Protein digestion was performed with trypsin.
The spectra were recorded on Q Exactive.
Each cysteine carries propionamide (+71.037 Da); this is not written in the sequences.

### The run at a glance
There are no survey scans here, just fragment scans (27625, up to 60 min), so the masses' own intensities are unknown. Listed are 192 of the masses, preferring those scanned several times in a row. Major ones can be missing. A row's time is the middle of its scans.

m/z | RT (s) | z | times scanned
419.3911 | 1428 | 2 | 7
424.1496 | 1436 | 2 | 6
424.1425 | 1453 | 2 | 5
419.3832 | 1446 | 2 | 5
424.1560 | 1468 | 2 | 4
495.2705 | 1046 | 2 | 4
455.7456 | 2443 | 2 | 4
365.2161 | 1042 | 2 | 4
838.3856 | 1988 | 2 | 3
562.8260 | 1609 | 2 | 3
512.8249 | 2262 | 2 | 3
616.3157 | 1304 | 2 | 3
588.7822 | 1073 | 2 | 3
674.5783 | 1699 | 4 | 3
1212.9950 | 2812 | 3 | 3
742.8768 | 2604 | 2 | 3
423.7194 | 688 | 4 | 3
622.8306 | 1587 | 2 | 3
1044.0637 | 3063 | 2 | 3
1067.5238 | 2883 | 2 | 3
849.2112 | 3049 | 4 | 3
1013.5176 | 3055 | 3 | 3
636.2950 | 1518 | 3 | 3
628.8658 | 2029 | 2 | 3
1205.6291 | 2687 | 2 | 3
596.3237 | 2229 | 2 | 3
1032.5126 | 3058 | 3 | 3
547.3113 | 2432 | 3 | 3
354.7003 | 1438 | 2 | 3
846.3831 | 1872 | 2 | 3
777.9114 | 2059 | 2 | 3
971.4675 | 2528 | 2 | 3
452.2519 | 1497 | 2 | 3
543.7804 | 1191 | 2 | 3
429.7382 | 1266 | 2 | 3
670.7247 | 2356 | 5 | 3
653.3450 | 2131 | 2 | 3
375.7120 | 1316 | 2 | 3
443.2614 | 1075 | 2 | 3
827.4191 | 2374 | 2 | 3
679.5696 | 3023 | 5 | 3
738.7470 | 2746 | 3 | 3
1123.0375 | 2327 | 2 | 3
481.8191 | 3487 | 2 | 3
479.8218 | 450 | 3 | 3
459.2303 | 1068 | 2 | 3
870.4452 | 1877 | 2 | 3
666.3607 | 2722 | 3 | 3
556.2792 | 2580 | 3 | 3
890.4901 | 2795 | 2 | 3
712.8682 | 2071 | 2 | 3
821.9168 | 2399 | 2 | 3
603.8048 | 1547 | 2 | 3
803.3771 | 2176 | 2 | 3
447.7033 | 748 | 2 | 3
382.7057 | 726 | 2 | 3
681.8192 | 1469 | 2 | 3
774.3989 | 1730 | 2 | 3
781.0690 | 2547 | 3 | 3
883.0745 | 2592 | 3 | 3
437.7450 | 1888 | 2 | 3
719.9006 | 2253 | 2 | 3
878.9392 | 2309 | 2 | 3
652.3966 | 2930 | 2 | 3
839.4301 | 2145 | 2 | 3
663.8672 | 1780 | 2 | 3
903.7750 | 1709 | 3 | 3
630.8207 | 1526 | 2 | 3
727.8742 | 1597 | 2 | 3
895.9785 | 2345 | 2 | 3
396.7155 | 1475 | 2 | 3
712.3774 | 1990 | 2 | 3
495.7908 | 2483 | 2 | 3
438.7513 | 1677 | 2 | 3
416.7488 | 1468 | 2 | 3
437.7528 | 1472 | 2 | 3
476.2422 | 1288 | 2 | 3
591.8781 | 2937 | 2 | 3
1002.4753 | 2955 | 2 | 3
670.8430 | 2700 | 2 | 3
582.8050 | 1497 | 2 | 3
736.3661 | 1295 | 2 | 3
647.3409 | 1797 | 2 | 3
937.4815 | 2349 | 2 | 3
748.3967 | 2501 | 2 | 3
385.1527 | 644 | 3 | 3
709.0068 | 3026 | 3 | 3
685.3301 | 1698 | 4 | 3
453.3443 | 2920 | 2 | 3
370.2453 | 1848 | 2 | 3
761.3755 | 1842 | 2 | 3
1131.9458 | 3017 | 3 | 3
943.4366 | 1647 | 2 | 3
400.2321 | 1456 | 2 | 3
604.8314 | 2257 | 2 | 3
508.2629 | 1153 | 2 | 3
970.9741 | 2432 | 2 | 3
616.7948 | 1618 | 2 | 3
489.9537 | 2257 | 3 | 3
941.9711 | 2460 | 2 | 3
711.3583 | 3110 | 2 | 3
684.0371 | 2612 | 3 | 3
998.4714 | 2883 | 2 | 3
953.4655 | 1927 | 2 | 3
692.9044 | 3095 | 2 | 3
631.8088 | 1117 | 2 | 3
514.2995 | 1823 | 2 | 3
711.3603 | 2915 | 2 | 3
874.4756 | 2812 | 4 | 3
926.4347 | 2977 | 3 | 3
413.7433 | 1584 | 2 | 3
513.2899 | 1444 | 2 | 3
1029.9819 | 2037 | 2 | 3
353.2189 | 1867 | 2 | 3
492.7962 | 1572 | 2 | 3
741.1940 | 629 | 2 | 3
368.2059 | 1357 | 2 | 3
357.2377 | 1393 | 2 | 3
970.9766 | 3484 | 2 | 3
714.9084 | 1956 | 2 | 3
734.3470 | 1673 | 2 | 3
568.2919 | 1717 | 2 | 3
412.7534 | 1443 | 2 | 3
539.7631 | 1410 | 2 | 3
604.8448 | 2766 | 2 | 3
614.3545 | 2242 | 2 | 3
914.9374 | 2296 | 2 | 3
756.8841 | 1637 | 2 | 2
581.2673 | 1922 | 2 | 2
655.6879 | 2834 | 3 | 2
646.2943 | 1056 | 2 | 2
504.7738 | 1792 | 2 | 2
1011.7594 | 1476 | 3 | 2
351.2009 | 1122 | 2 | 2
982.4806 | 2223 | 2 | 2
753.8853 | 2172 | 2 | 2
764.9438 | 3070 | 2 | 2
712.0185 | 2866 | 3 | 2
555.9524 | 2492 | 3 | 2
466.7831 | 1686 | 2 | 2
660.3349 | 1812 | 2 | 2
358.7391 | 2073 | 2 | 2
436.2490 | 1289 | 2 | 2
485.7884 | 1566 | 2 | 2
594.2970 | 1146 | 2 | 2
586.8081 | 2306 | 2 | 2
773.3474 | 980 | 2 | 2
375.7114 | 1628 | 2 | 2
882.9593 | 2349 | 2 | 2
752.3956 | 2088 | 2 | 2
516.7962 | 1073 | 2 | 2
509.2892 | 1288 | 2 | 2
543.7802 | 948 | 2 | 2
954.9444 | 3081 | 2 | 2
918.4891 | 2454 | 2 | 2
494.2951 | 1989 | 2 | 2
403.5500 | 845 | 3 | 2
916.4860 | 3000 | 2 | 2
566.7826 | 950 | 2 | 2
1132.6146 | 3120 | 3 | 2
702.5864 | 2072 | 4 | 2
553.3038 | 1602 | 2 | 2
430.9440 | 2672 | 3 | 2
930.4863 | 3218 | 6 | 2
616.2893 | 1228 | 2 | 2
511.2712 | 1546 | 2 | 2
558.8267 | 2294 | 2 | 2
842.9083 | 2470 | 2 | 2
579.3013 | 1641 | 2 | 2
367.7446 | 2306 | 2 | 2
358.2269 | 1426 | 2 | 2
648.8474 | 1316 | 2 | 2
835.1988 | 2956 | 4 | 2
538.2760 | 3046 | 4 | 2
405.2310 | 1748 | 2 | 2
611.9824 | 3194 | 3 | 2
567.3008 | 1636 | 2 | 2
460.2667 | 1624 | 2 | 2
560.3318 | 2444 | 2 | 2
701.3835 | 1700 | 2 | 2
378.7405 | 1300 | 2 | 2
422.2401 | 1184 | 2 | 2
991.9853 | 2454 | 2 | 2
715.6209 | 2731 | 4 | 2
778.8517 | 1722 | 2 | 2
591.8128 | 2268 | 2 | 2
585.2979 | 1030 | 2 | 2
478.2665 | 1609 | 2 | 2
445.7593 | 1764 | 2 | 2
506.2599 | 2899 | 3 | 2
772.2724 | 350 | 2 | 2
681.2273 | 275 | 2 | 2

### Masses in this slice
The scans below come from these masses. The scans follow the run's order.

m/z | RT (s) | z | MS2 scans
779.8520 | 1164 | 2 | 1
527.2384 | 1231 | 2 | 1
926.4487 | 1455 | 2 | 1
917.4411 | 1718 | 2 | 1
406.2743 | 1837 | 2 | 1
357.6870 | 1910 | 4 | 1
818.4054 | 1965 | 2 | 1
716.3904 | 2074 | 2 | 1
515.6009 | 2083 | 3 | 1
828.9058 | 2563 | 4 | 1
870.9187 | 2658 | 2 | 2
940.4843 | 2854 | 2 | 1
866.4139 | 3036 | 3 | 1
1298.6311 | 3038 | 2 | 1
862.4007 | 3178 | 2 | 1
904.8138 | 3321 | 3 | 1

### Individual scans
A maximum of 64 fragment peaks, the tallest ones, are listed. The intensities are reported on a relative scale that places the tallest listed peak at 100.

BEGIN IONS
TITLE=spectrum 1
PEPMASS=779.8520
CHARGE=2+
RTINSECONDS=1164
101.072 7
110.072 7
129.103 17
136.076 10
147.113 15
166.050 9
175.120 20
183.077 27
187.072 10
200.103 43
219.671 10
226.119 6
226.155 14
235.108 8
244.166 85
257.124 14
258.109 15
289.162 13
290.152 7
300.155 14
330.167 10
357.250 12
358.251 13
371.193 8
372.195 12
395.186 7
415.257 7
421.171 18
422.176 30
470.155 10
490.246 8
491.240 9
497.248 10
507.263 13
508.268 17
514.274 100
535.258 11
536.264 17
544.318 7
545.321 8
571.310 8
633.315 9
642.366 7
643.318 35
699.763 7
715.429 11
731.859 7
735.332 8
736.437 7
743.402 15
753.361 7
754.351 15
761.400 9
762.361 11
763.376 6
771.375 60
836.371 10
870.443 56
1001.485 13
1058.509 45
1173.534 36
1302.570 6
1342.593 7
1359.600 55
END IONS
Best candidate: AQGEDGMVQEPQGGR
P(correct): 99%
Fragment matches: 101.07: imm(Q), 175.12: y1+, 183.08: b2-NH3+, 187.07: int GE, 200.10: b2+, 226.12: int PQ, 257.12: b3+, 258.11: int QE, 289.16: y3+, 497.25: y5-NH3+, 514.27: y5+, 643.32: y6+, 735.33: y14-H2O++, 753.36: y7-H2O+, 754.35: y7-NH3+, 771.38: y7+, 870.44: y8+, 1001.49: y9+, 1058.51: y10+, 1173.53: y11+, 1302.57: y12+, 1359.60: y13+

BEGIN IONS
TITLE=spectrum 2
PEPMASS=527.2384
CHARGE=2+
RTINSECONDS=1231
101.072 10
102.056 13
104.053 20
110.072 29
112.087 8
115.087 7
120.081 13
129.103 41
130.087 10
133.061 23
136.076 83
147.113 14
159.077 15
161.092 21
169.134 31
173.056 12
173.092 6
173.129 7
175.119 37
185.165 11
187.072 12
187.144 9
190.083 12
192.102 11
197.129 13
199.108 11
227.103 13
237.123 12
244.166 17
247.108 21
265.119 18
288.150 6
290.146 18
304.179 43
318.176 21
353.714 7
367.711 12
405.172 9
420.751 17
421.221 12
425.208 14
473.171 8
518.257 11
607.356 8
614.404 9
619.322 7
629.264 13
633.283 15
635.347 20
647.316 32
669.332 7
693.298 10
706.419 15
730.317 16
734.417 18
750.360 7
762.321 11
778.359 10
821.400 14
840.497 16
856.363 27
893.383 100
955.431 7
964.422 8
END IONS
Best candidate: YTRPEMDAA
P(correct): 98%
Fragment matches: 102.06: imm(E), 104.05: imm(M), 112.09: imm(R-NH3), 136.08: imm(Y), 161.09: y2+, 237.12: a2+, 247.11: b2-H2O+, 265.12: b2+, 421.22: b3+, 473.17: int PEMD, 619.32: a5+, 647.32: b5+, 750.36: a6+, 778.36: b6+, 893.38: b7+, 964.42: b8+

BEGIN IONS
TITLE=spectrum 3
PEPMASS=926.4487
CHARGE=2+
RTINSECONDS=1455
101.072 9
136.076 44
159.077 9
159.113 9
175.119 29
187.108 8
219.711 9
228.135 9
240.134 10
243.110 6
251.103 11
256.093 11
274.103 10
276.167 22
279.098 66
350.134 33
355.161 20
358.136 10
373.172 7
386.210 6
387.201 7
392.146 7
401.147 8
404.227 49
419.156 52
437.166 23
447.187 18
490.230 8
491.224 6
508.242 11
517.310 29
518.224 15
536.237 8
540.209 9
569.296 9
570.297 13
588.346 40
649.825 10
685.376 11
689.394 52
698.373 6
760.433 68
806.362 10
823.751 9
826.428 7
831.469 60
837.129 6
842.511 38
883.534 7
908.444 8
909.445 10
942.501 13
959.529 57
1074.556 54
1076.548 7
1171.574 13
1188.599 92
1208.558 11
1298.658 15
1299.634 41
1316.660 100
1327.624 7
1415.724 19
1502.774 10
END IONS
Best candidate: YDASVQNDQAATAIQTR
P(correct): 99%
Fragment matches: 101.07: imm(Q), 136.08: imm(Y), 159.08: int AS, 159.11: int SV-CO, 175.12: y1+, 187.11: int SV, 228.14: int VQ, 243.11: int QN, 251.10: a2+, 256.09: int DAS-H2O, 274.10: int DAS, 276.17: y2+, 279.10: b2+, 350.13: b3+, 358.14: int QND, 373.17: int DASV, 387.20: y3-NH3+, 404.23: y3+, 419.16: b4-H2O+, 437.17: b4+, 508.24: a5+, 517.31: y4+, 518.22: b5-H2O+, 536.24: b5+, 588.35: y5+, 649.83: y12-H2O++, 689.39: y6+, 760.43: y7+, 831.47: y8+, 942.50: y9-NH3+, 959.53: y9+, 1074.56: y10+, 1171.57: y11-NH3+, 1188.60: y11+, 1298.66: y12-H2O+, 1299.63: y12-NH3+, 1316.66: y12+, 1415.72: y13+

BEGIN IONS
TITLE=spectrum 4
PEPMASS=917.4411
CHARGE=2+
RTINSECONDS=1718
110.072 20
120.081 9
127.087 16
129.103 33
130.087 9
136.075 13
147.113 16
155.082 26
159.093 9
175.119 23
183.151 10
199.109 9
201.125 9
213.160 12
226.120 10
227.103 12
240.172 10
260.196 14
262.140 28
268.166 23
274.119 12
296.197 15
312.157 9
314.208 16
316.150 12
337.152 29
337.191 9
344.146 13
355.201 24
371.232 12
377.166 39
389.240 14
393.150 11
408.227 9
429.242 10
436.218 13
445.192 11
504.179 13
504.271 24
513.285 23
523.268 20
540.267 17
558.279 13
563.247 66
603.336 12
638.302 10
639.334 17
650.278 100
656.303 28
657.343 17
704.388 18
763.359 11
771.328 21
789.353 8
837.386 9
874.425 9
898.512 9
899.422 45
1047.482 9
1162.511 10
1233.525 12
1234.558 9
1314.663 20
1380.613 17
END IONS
Best candidate: no reliable match

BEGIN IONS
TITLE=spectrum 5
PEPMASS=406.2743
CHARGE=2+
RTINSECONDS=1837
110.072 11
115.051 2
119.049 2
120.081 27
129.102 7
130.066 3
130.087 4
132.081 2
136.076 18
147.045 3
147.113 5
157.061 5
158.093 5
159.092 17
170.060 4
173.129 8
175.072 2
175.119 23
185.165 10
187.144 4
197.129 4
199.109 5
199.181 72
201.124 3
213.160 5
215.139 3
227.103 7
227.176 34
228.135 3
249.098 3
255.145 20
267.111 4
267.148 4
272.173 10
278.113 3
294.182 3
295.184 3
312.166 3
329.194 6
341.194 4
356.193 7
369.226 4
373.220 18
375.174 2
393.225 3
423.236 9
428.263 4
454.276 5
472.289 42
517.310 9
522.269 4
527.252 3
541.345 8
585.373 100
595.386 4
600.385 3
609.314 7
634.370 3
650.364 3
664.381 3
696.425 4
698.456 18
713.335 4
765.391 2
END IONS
Best candidate: LLLVTPR
P(correct): 99%
Fragment matches: 158.09: y1-NH3+, 173.13: int VT-CO, 175.12: y1+, 185.17: int LV-CO, 199.11: int TP, 199.18: a2+, 201.12: int VT, 213.16: int LV, 227.18: b2+, 228.14: y4-NH3++, 255.15: y2-NH3+, 272.17: y2+, 356.19: y3-NH3+, 373.22: y3+, 454.28: y4-H2O+, 472.29: y4+, 585.37: y5+, 698.46: y6+

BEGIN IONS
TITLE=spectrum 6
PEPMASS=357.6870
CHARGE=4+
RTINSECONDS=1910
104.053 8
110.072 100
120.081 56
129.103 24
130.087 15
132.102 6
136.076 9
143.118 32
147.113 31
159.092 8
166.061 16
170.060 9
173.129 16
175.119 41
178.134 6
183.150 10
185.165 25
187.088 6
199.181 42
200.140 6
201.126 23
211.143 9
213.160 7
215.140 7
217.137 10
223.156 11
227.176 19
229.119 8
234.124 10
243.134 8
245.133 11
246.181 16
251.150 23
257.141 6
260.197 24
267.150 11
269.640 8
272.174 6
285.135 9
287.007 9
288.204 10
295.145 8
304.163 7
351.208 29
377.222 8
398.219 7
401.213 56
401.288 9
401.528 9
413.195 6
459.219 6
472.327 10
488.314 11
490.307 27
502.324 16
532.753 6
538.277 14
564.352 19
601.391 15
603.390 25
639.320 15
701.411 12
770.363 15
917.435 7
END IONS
Best candidate: LLHFFMTHPER
P(correct): 99%
Fragment matches: 104.05: imm(M), 110.07: imm(H), 120.08: imm(F), 175.12: y1+, 199.18: a2+, 227.18: b2+, 269.64: y4++, 304.16: y2+, 398.22: int LHF, 401.21: y3+, 459.22: y7++, 532.75: y8++, 538.28: y4+, 639.32: y5+, 770.36: y6+, 917.44: y7+

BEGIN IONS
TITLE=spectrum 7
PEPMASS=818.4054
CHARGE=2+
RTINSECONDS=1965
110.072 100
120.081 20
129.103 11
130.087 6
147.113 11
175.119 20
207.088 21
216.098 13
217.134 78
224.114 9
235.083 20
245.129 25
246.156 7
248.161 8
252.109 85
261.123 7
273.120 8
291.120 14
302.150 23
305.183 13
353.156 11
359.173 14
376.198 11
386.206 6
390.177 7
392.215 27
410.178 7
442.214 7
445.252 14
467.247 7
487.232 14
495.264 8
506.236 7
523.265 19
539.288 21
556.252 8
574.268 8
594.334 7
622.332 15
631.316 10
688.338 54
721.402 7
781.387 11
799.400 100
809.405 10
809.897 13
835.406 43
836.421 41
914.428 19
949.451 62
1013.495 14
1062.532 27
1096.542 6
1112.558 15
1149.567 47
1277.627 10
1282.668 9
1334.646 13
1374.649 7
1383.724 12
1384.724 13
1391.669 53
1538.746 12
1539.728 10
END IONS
Best candidate: PFGGQSLNFGGEQAAR
P(correct): 90%
Fragment matches: 120.08: imm(F), 175.12: y1+, 216.10: int QS, 217.13: a2+, 245.13: b2+, 246.16: y2+, 273.12: int GQS, 302.15: b3+, 359.17: b4+, 386.21: int GQSL, 390.18: int FGGQ, 445.25: y4+, 487.23: b5+, 556.25: b6-H2O+, 574.27: b6+, 631.32: y6+, 688.34: y7+, 835.41: y8+, 949.45: y9+, 1062.53: y10+, 1149.57: y11+, 1277.63: y12+, 1334.65: y13+, 1374.65: y14-NH3+, 1391.67: y14+, 1538.75: y15+

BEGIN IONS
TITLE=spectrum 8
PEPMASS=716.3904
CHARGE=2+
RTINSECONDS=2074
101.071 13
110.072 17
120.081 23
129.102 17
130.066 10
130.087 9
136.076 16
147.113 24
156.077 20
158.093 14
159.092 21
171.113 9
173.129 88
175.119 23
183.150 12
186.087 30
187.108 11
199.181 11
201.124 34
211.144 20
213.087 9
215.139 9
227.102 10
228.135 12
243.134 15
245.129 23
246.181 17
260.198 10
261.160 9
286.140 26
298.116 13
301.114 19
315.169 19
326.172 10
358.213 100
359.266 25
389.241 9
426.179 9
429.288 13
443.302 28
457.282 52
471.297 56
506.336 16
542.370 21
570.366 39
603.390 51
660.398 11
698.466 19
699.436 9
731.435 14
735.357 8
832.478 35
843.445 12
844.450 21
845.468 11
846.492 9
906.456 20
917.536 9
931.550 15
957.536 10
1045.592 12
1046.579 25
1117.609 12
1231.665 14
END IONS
Best candidate: SINADVTASAIELK
P(correct): 99%
Fragment matches: 129.10: y1-H2O+, 130.09: y1-NH3+, 147.11: y1+, 173.13: a2+, 201.12: b2+, 260.20: y2+, 286.14: int ADV, 301.11: int NAD, 315.17: b3+, 389.24: y3+, 660.40: y6+, 731.44: y7+, 832.48: y8+, 931.55: y9+, 1046.58: y10+, 1117.61: y11+, 1231.67: y12+

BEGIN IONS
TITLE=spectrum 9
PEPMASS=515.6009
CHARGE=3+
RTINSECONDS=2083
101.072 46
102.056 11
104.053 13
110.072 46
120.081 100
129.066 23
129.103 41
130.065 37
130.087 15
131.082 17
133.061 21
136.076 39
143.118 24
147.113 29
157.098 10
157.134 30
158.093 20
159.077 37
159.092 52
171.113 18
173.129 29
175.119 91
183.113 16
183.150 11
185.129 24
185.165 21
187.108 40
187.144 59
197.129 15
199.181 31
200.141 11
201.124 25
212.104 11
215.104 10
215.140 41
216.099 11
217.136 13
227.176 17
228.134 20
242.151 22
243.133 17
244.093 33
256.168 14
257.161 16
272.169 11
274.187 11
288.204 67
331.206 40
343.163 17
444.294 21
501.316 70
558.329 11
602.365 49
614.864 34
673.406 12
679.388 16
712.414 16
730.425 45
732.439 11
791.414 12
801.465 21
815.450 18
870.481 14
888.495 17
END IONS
Best candidate: GAVDQWSAGATGLGVR
P(correct): 99%
Fragment matches: 101.07: a2+, 129.07: b2+, 158.09: y1-NH3+, 159.09: imm(W), 175.12: y1+, 200.14: a3+, 216.10: int SAG, 228.13: b3+, 257.16: y2-NH3+, 274.19: y2+, 331.21: y3+, 343.16: b4+, 444.29: y4+, 501.32: y5+, 602.37: y6+, 673.41: y7+, 712.41: y8-H2O+, 730.43: y8+, 801.47: y9+, 870.48: y10-H2O+, 888.50: y10+

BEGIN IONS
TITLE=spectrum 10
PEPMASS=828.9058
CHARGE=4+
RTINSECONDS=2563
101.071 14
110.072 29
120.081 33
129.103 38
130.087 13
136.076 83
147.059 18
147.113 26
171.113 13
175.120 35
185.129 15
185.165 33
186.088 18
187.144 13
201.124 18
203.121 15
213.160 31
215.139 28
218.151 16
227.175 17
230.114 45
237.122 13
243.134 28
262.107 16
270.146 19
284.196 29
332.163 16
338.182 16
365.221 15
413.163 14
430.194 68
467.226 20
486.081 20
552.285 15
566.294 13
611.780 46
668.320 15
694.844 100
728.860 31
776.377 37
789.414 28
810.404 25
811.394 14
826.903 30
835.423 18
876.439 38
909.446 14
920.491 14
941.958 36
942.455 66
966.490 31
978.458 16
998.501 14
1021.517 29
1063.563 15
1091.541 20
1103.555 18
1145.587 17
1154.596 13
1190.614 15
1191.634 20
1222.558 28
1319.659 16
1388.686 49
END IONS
Best candidate: VKAEQAGEELSCIMVTYPSTHGVYEETIR picked at isotope +1
P(correct): 90%
Fragment matches: 101.07: imm(Q), 110.07: imm(H), 136.08: imm(Y), 175.12: y1+, 270.15: b5-NH3++, 332.16: int MVT, 552.29: y9++, 694.84: y12++, 776.38: y13++, 810.40: y6+, 826.90: y14++, 876.44: y15++, 941.96: y16++, 942.46: b9+, 966.49: y8+, 998.50: y17++, 1103.56: y9+, 1388.69: y12+

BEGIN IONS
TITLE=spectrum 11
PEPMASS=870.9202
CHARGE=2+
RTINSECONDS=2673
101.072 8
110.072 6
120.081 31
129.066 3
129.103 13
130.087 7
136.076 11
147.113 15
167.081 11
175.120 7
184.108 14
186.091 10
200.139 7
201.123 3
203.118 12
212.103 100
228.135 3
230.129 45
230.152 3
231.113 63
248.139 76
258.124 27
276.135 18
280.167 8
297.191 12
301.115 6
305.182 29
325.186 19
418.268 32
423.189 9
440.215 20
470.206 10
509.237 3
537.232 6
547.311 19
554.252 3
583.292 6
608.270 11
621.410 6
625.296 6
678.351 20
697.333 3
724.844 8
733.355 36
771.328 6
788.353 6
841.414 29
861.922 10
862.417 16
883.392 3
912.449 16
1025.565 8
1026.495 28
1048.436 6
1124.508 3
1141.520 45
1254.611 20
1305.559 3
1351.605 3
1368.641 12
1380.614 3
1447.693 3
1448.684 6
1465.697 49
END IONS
Best candidate: QFPNIDNAYMELGTK
P(correct): 99%
Fragment matches: 101.07: a1+, 120.08: imm(F), 129.10: y1-H2O+, 130.09: y1-NH3+, 136.08: imm(Y), 147.11: y1+, 184.11: int PN-CO, 200.14: int NI-CO, 212.10: int PN, 228.14: int NI, 230.15: y2-H2O+, 248.14: a2+, 258.12: b2-H2O+, 276.14: b2+, 301.12: int DNA, 305.18: y3+, 325.19: int PNI, 418.27: y4+, 440.22: int PNID, 470.21: b4-NH3+, 547.31: y5+, 583.29: b5-NH3+, 625.30: int PNIDNA, 678.35: y6+, 697.33: b6-H2O+, 724.84: y13-NH3++, 733.36: y13++, 841.41: y7+, 861.92: precursor-H2O++, 862.42: precursor-H2O++ isotope, 883.39: b8-NH3+, 912.45: y8+, 1026.50: y9+, 1141.52: y10+, 1254.61: y11+, 1305.56: b11-H2O+, 1368.64: y12+, 1447.69: y13-H2O+, 1448.68: y13-NH3+, 1465.70: y13+

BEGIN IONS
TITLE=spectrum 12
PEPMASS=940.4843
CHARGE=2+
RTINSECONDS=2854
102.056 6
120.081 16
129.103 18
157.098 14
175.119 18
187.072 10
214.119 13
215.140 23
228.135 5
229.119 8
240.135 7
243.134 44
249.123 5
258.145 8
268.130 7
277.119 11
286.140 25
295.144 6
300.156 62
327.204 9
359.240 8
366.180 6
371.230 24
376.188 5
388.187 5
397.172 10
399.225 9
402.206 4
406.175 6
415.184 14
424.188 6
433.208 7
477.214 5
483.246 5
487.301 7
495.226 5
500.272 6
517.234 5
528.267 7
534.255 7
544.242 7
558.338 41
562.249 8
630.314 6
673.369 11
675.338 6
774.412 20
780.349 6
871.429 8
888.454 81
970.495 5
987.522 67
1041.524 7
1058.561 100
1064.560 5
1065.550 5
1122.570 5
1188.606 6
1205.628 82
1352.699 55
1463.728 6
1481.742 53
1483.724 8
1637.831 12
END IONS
Best candidate: IEGVEFFAVNTDAQALR
P(correct): 99%
Fragment matches: 102.06: imm(E), 120.08: imm(F), 129.10: int GV-CO, 157.10: int GV, 175.12: y1+, 187.07: int EG, 214.12: int VN, 215.14: a2+, 229.12: int VE, 243.13: b2+, 249.12: int EF-CO, 268.13: int EGV-H2O, 277.12: int EF, 286.14: int EGV, 295.14: int FF, 300.16: b3+, 359.24: y3+, 366.18: int FFA, 371.23: a4+, 376.19: int VEF, 399.23: b4+, 406.18: int EFF-H2O, 415.18: int EGVE, 424.19: int EFF, 433.21: int GVEF, 487.30: y4+, 495.23: int EFFA, 500.27: a5+, 528.27: b5+, 558.34: y5+, 673.37: y6+, 675.34: b6+, 774.41: y7+, 871.43: y8-NH3+, 888.45: y8+, 970.50: y9-NH3+, 987.52: y9+, 1058.56: y10+, 1188.61: y11-NH3+, 1205.63: y11+, 1352.70: y12+, 1463.73: y13-H2O+, 1481.74: y13+, 1637.83: y15+

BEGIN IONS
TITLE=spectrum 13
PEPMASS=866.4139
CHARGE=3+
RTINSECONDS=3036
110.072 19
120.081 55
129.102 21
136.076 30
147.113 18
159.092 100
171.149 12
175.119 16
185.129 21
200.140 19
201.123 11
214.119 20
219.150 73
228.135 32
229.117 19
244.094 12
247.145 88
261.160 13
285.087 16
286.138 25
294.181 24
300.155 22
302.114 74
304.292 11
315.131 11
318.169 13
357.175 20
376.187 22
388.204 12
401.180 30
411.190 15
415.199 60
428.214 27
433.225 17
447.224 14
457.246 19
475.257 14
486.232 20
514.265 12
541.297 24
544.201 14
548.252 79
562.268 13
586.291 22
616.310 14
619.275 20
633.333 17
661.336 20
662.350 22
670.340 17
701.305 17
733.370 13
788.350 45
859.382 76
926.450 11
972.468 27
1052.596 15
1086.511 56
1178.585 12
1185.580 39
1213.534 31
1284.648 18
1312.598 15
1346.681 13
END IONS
Best candidate: LNEALEQQGDDVVVNLASDEYFK picked at isotope +1
P(correct): 90%
Fragment matches: 120.08: imm(F), 129.10: y1-H2O+, 136.08: imm(Y), 147.11: y1+, 200.14: a2+, 228.14: b2+, 294.18: y2+, 315.13: int NEA, 357.18: b3+, 411.19: b4-NH3+, 428.21: b4+, 457.25: y3+, 541.30: b5+, 586.29: y4+, 670.34: b6+, 701.31: y5+, 788.35: y6+, 859.38: y7+, 926.45: b8+, 972.47: y8+, 1086.51: y9+, 1185.58: y10+, 1213.53: b11+, 1284.65: y11+, 1312.60: b12+

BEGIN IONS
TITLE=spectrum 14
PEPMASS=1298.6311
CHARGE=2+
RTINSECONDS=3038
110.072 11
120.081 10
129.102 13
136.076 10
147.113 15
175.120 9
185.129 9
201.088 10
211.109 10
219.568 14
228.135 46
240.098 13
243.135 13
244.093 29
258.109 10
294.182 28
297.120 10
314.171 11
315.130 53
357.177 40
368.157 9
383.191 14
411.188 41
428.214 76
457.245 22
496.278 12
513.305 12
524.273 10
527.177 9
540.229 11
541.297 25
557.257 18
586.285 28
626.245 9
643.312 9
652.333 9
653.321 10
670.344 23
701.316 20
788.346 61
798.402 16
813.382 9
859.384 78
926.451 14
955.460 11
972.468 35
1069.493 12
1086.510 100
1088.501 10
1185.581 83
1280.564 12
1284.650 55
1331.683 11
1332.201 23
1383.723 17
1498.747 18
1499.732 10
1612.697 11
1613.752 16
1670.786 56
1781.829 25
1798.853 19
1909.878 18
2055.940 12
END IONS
Best candidate: LNEALEQQGDDVVVNLASDEYFK
P(correct): 99%
Fragment matches: 120.08: imm(F), 129.10: y1-H2O+, 136.08: imm(Y), 147.11: y1+, 185.13: int AL, 201.09: int EA, 211.11: b2-NH3+, 228.14: b2+, 240.10: int EQ-H2O, 243.14: int LE, 244.09: int NE, 258.11: int EQ, 294.18: y2+, 297.12: int NEA-H2O, 314.17: int EAL, 315.13: int NEA, 357.18: b3+, 411.19: b4-NH3+, 428.21: b4+, 457.25: y3+, 513.31: a5+, 524.27: b5-NH3+, 541.30: b5+, 586.29: y4+, 652.33: b6-H2O+, 653.32: b6-NH3+, 670.34: b6+, 701.32: y5+, 788.35: y6+, 798.40: b7+, 859.38: y7+, 926.45: b8+, 972.47: y8+, 1069.49: y9-NH3+, 1086.51: y9+, 1185.58: y10+, 1284.65: y11+, 1383.72: y12+, 1498.75: y13+, 1670.79: y15+, 1781.83: y16-NH3+, 1798.85: y16+, 1909.88: y17-NH3+, 2055.94: y18+

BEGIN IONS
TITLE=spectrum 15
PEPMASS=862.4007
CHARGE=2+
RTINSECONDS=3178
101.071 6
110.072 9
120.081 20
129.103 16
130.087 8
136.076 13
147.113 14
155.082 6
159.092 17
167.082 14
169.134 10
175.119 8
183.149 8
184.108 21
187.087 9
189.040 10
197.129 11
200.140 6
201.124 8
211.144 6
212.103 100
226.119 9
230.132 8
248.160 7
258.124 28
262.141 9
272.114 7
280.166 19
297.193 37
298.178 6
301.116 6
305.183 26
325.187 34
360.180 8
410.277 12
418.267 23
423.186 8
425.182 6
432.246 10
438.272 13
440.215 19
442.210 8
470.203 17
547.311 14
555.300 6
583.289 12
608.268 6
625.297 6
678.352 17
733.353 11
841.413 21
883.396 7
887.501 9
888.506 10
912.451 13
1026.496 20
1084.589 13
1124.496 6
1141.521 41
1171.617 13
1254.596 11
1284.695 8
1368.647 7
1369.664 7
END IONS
Compared with scan 11, the neutral mass is about 17.04 Da lighter. The peaks in common include that scan's y6+, y7+, y8+, y9+, y10+, y11+, y12+ and y13++.
Best candidate: [-17.0265]-QFPNIDNAYMELGTK
P(correct): 90%
Fragment matches: 101.07: imm(Q), 120.08: imm(F), 129.10: y1-H2O+, 130.09: y1-NH3+, 136.08: imm(Y), 147.11: y1+, 248.16: y2+, 301.12: int DNA, 305.18: y3+, 418.27: y4+, 440.22: int PNID, 442.21: a4+, 470.20: b4+, 547.31: y5+, 583.29: b5+, 625.30: int PNIDNA, 678.35: y6+, 733.35: y13++, 841.41: y7+, 883.40: b8+, 912.45: y8+, 1026.50: y9+, 1124.50: y10-NH3+, 1141.52: y10+, 1254.60: y11+, 1368.65: y12+
Further peaks fit a co-eluting peptide: LPGGIISPQQWLGIDK, charge 2, m/z 861.49; its peaks: 211.14: b2+, 262.14: y2+, 325.19: b4+, 432.25: y4+, 438.27: b5+, 1171.62: y10+, 1284.70: y11+

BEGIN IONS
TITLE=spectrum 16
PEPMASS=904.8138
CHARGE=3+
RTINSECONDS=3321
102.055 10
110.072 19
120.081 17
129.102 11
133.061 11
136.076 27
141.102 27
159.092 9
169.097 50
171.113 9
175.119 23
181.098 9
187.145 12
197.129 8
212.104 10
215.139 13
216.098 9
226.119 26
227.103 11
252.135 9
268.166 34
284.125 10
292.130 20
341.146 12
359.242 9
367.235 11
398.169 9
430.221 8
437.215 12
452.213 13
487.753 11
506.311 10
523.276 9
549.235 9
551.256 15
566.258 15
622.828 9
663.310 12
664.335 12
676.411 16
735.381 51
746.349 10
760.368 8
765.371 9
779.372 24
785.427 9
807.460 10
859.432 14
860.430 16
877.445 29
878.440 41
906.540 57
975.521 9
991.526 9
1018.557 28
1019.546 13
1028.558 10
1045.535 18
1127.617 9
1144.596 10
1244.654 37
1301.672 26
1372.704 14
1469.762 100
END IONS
Best candidate: YQSQGVTLPAVVPAGPENPMGLFALR
P(correct): 99%
Fragment matches: 102.06: imm(E), 120.08: imm(F), 136.08: imm(Y), 141.10: int PA-CO, 169.10: int PA, 171.11: int AV, 175.12: y1+, 187.15: int TL-CO, 197.13: int VP, 212.10: int NP, 215.14: int TL, 216.10: int QS, 226.12: int PAG, 227.10: int PE, 268.17: int PAV, 284.13: int GPE, 292.13: b2+, 341.15: int PEN, 359.24: y3+, 367.24: int PAVV, 398.17: int GPEN, 452.21: int PAGPE, 506.31: y4+, 566.26: int PAGPEN, 622.83: y11++, 663.31: b6+, 676.41: y6+, 735.38: y14++, 746.35: b7-H2O+, 807.46: y7+, 859.43: b8-H2O+, 860.43: b8-NH3+, 877.45: b8+, 1018.56: y9+, 1045.54: b10+, 1144.60: b11+, 1244.65: y11+, 1301.67: y12+, 1372.70: y13+, 1469.76: y14+

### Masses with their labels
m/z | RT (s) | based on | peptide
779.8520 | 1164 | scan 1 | AQGEDGMVQEPQGGR
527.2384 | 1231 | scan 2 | YTRPEMDAA
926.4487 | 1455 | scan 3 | YDASVQNDQAATAIQTR
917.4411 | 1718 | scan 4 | not assigned
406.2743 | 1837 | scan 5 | LLLVTPR
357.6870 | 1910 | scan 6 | LLHFFMTHPER
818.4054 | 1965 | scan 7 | PFGGQSLNFGGEQAAR
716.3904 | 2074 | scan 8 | SINADVTASAIELK
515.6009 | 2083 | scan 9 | GAVDQWSAGATGLGVR
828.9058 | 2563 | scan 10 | VKAEQAGEELSCIMVTYPSTHGVYEETIR picked at isotope +1
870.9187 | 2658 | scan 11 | QFPNIDNAYMELGTK
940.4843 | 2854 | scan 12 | IEGVEFFAVNTDAQALR
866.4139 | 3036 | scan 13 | LNEALEQQGDDVVVNLASDEYFK picked at isotope +1
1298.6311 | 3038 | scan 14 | LNEALEQQGDDVVVNLASDEYFK
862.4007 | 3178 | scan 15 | [-17.0265]-QFPNIDNAYMELGTK
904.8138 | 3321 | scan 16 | YQSQGVTLPAVVPAGPENPMGLFALR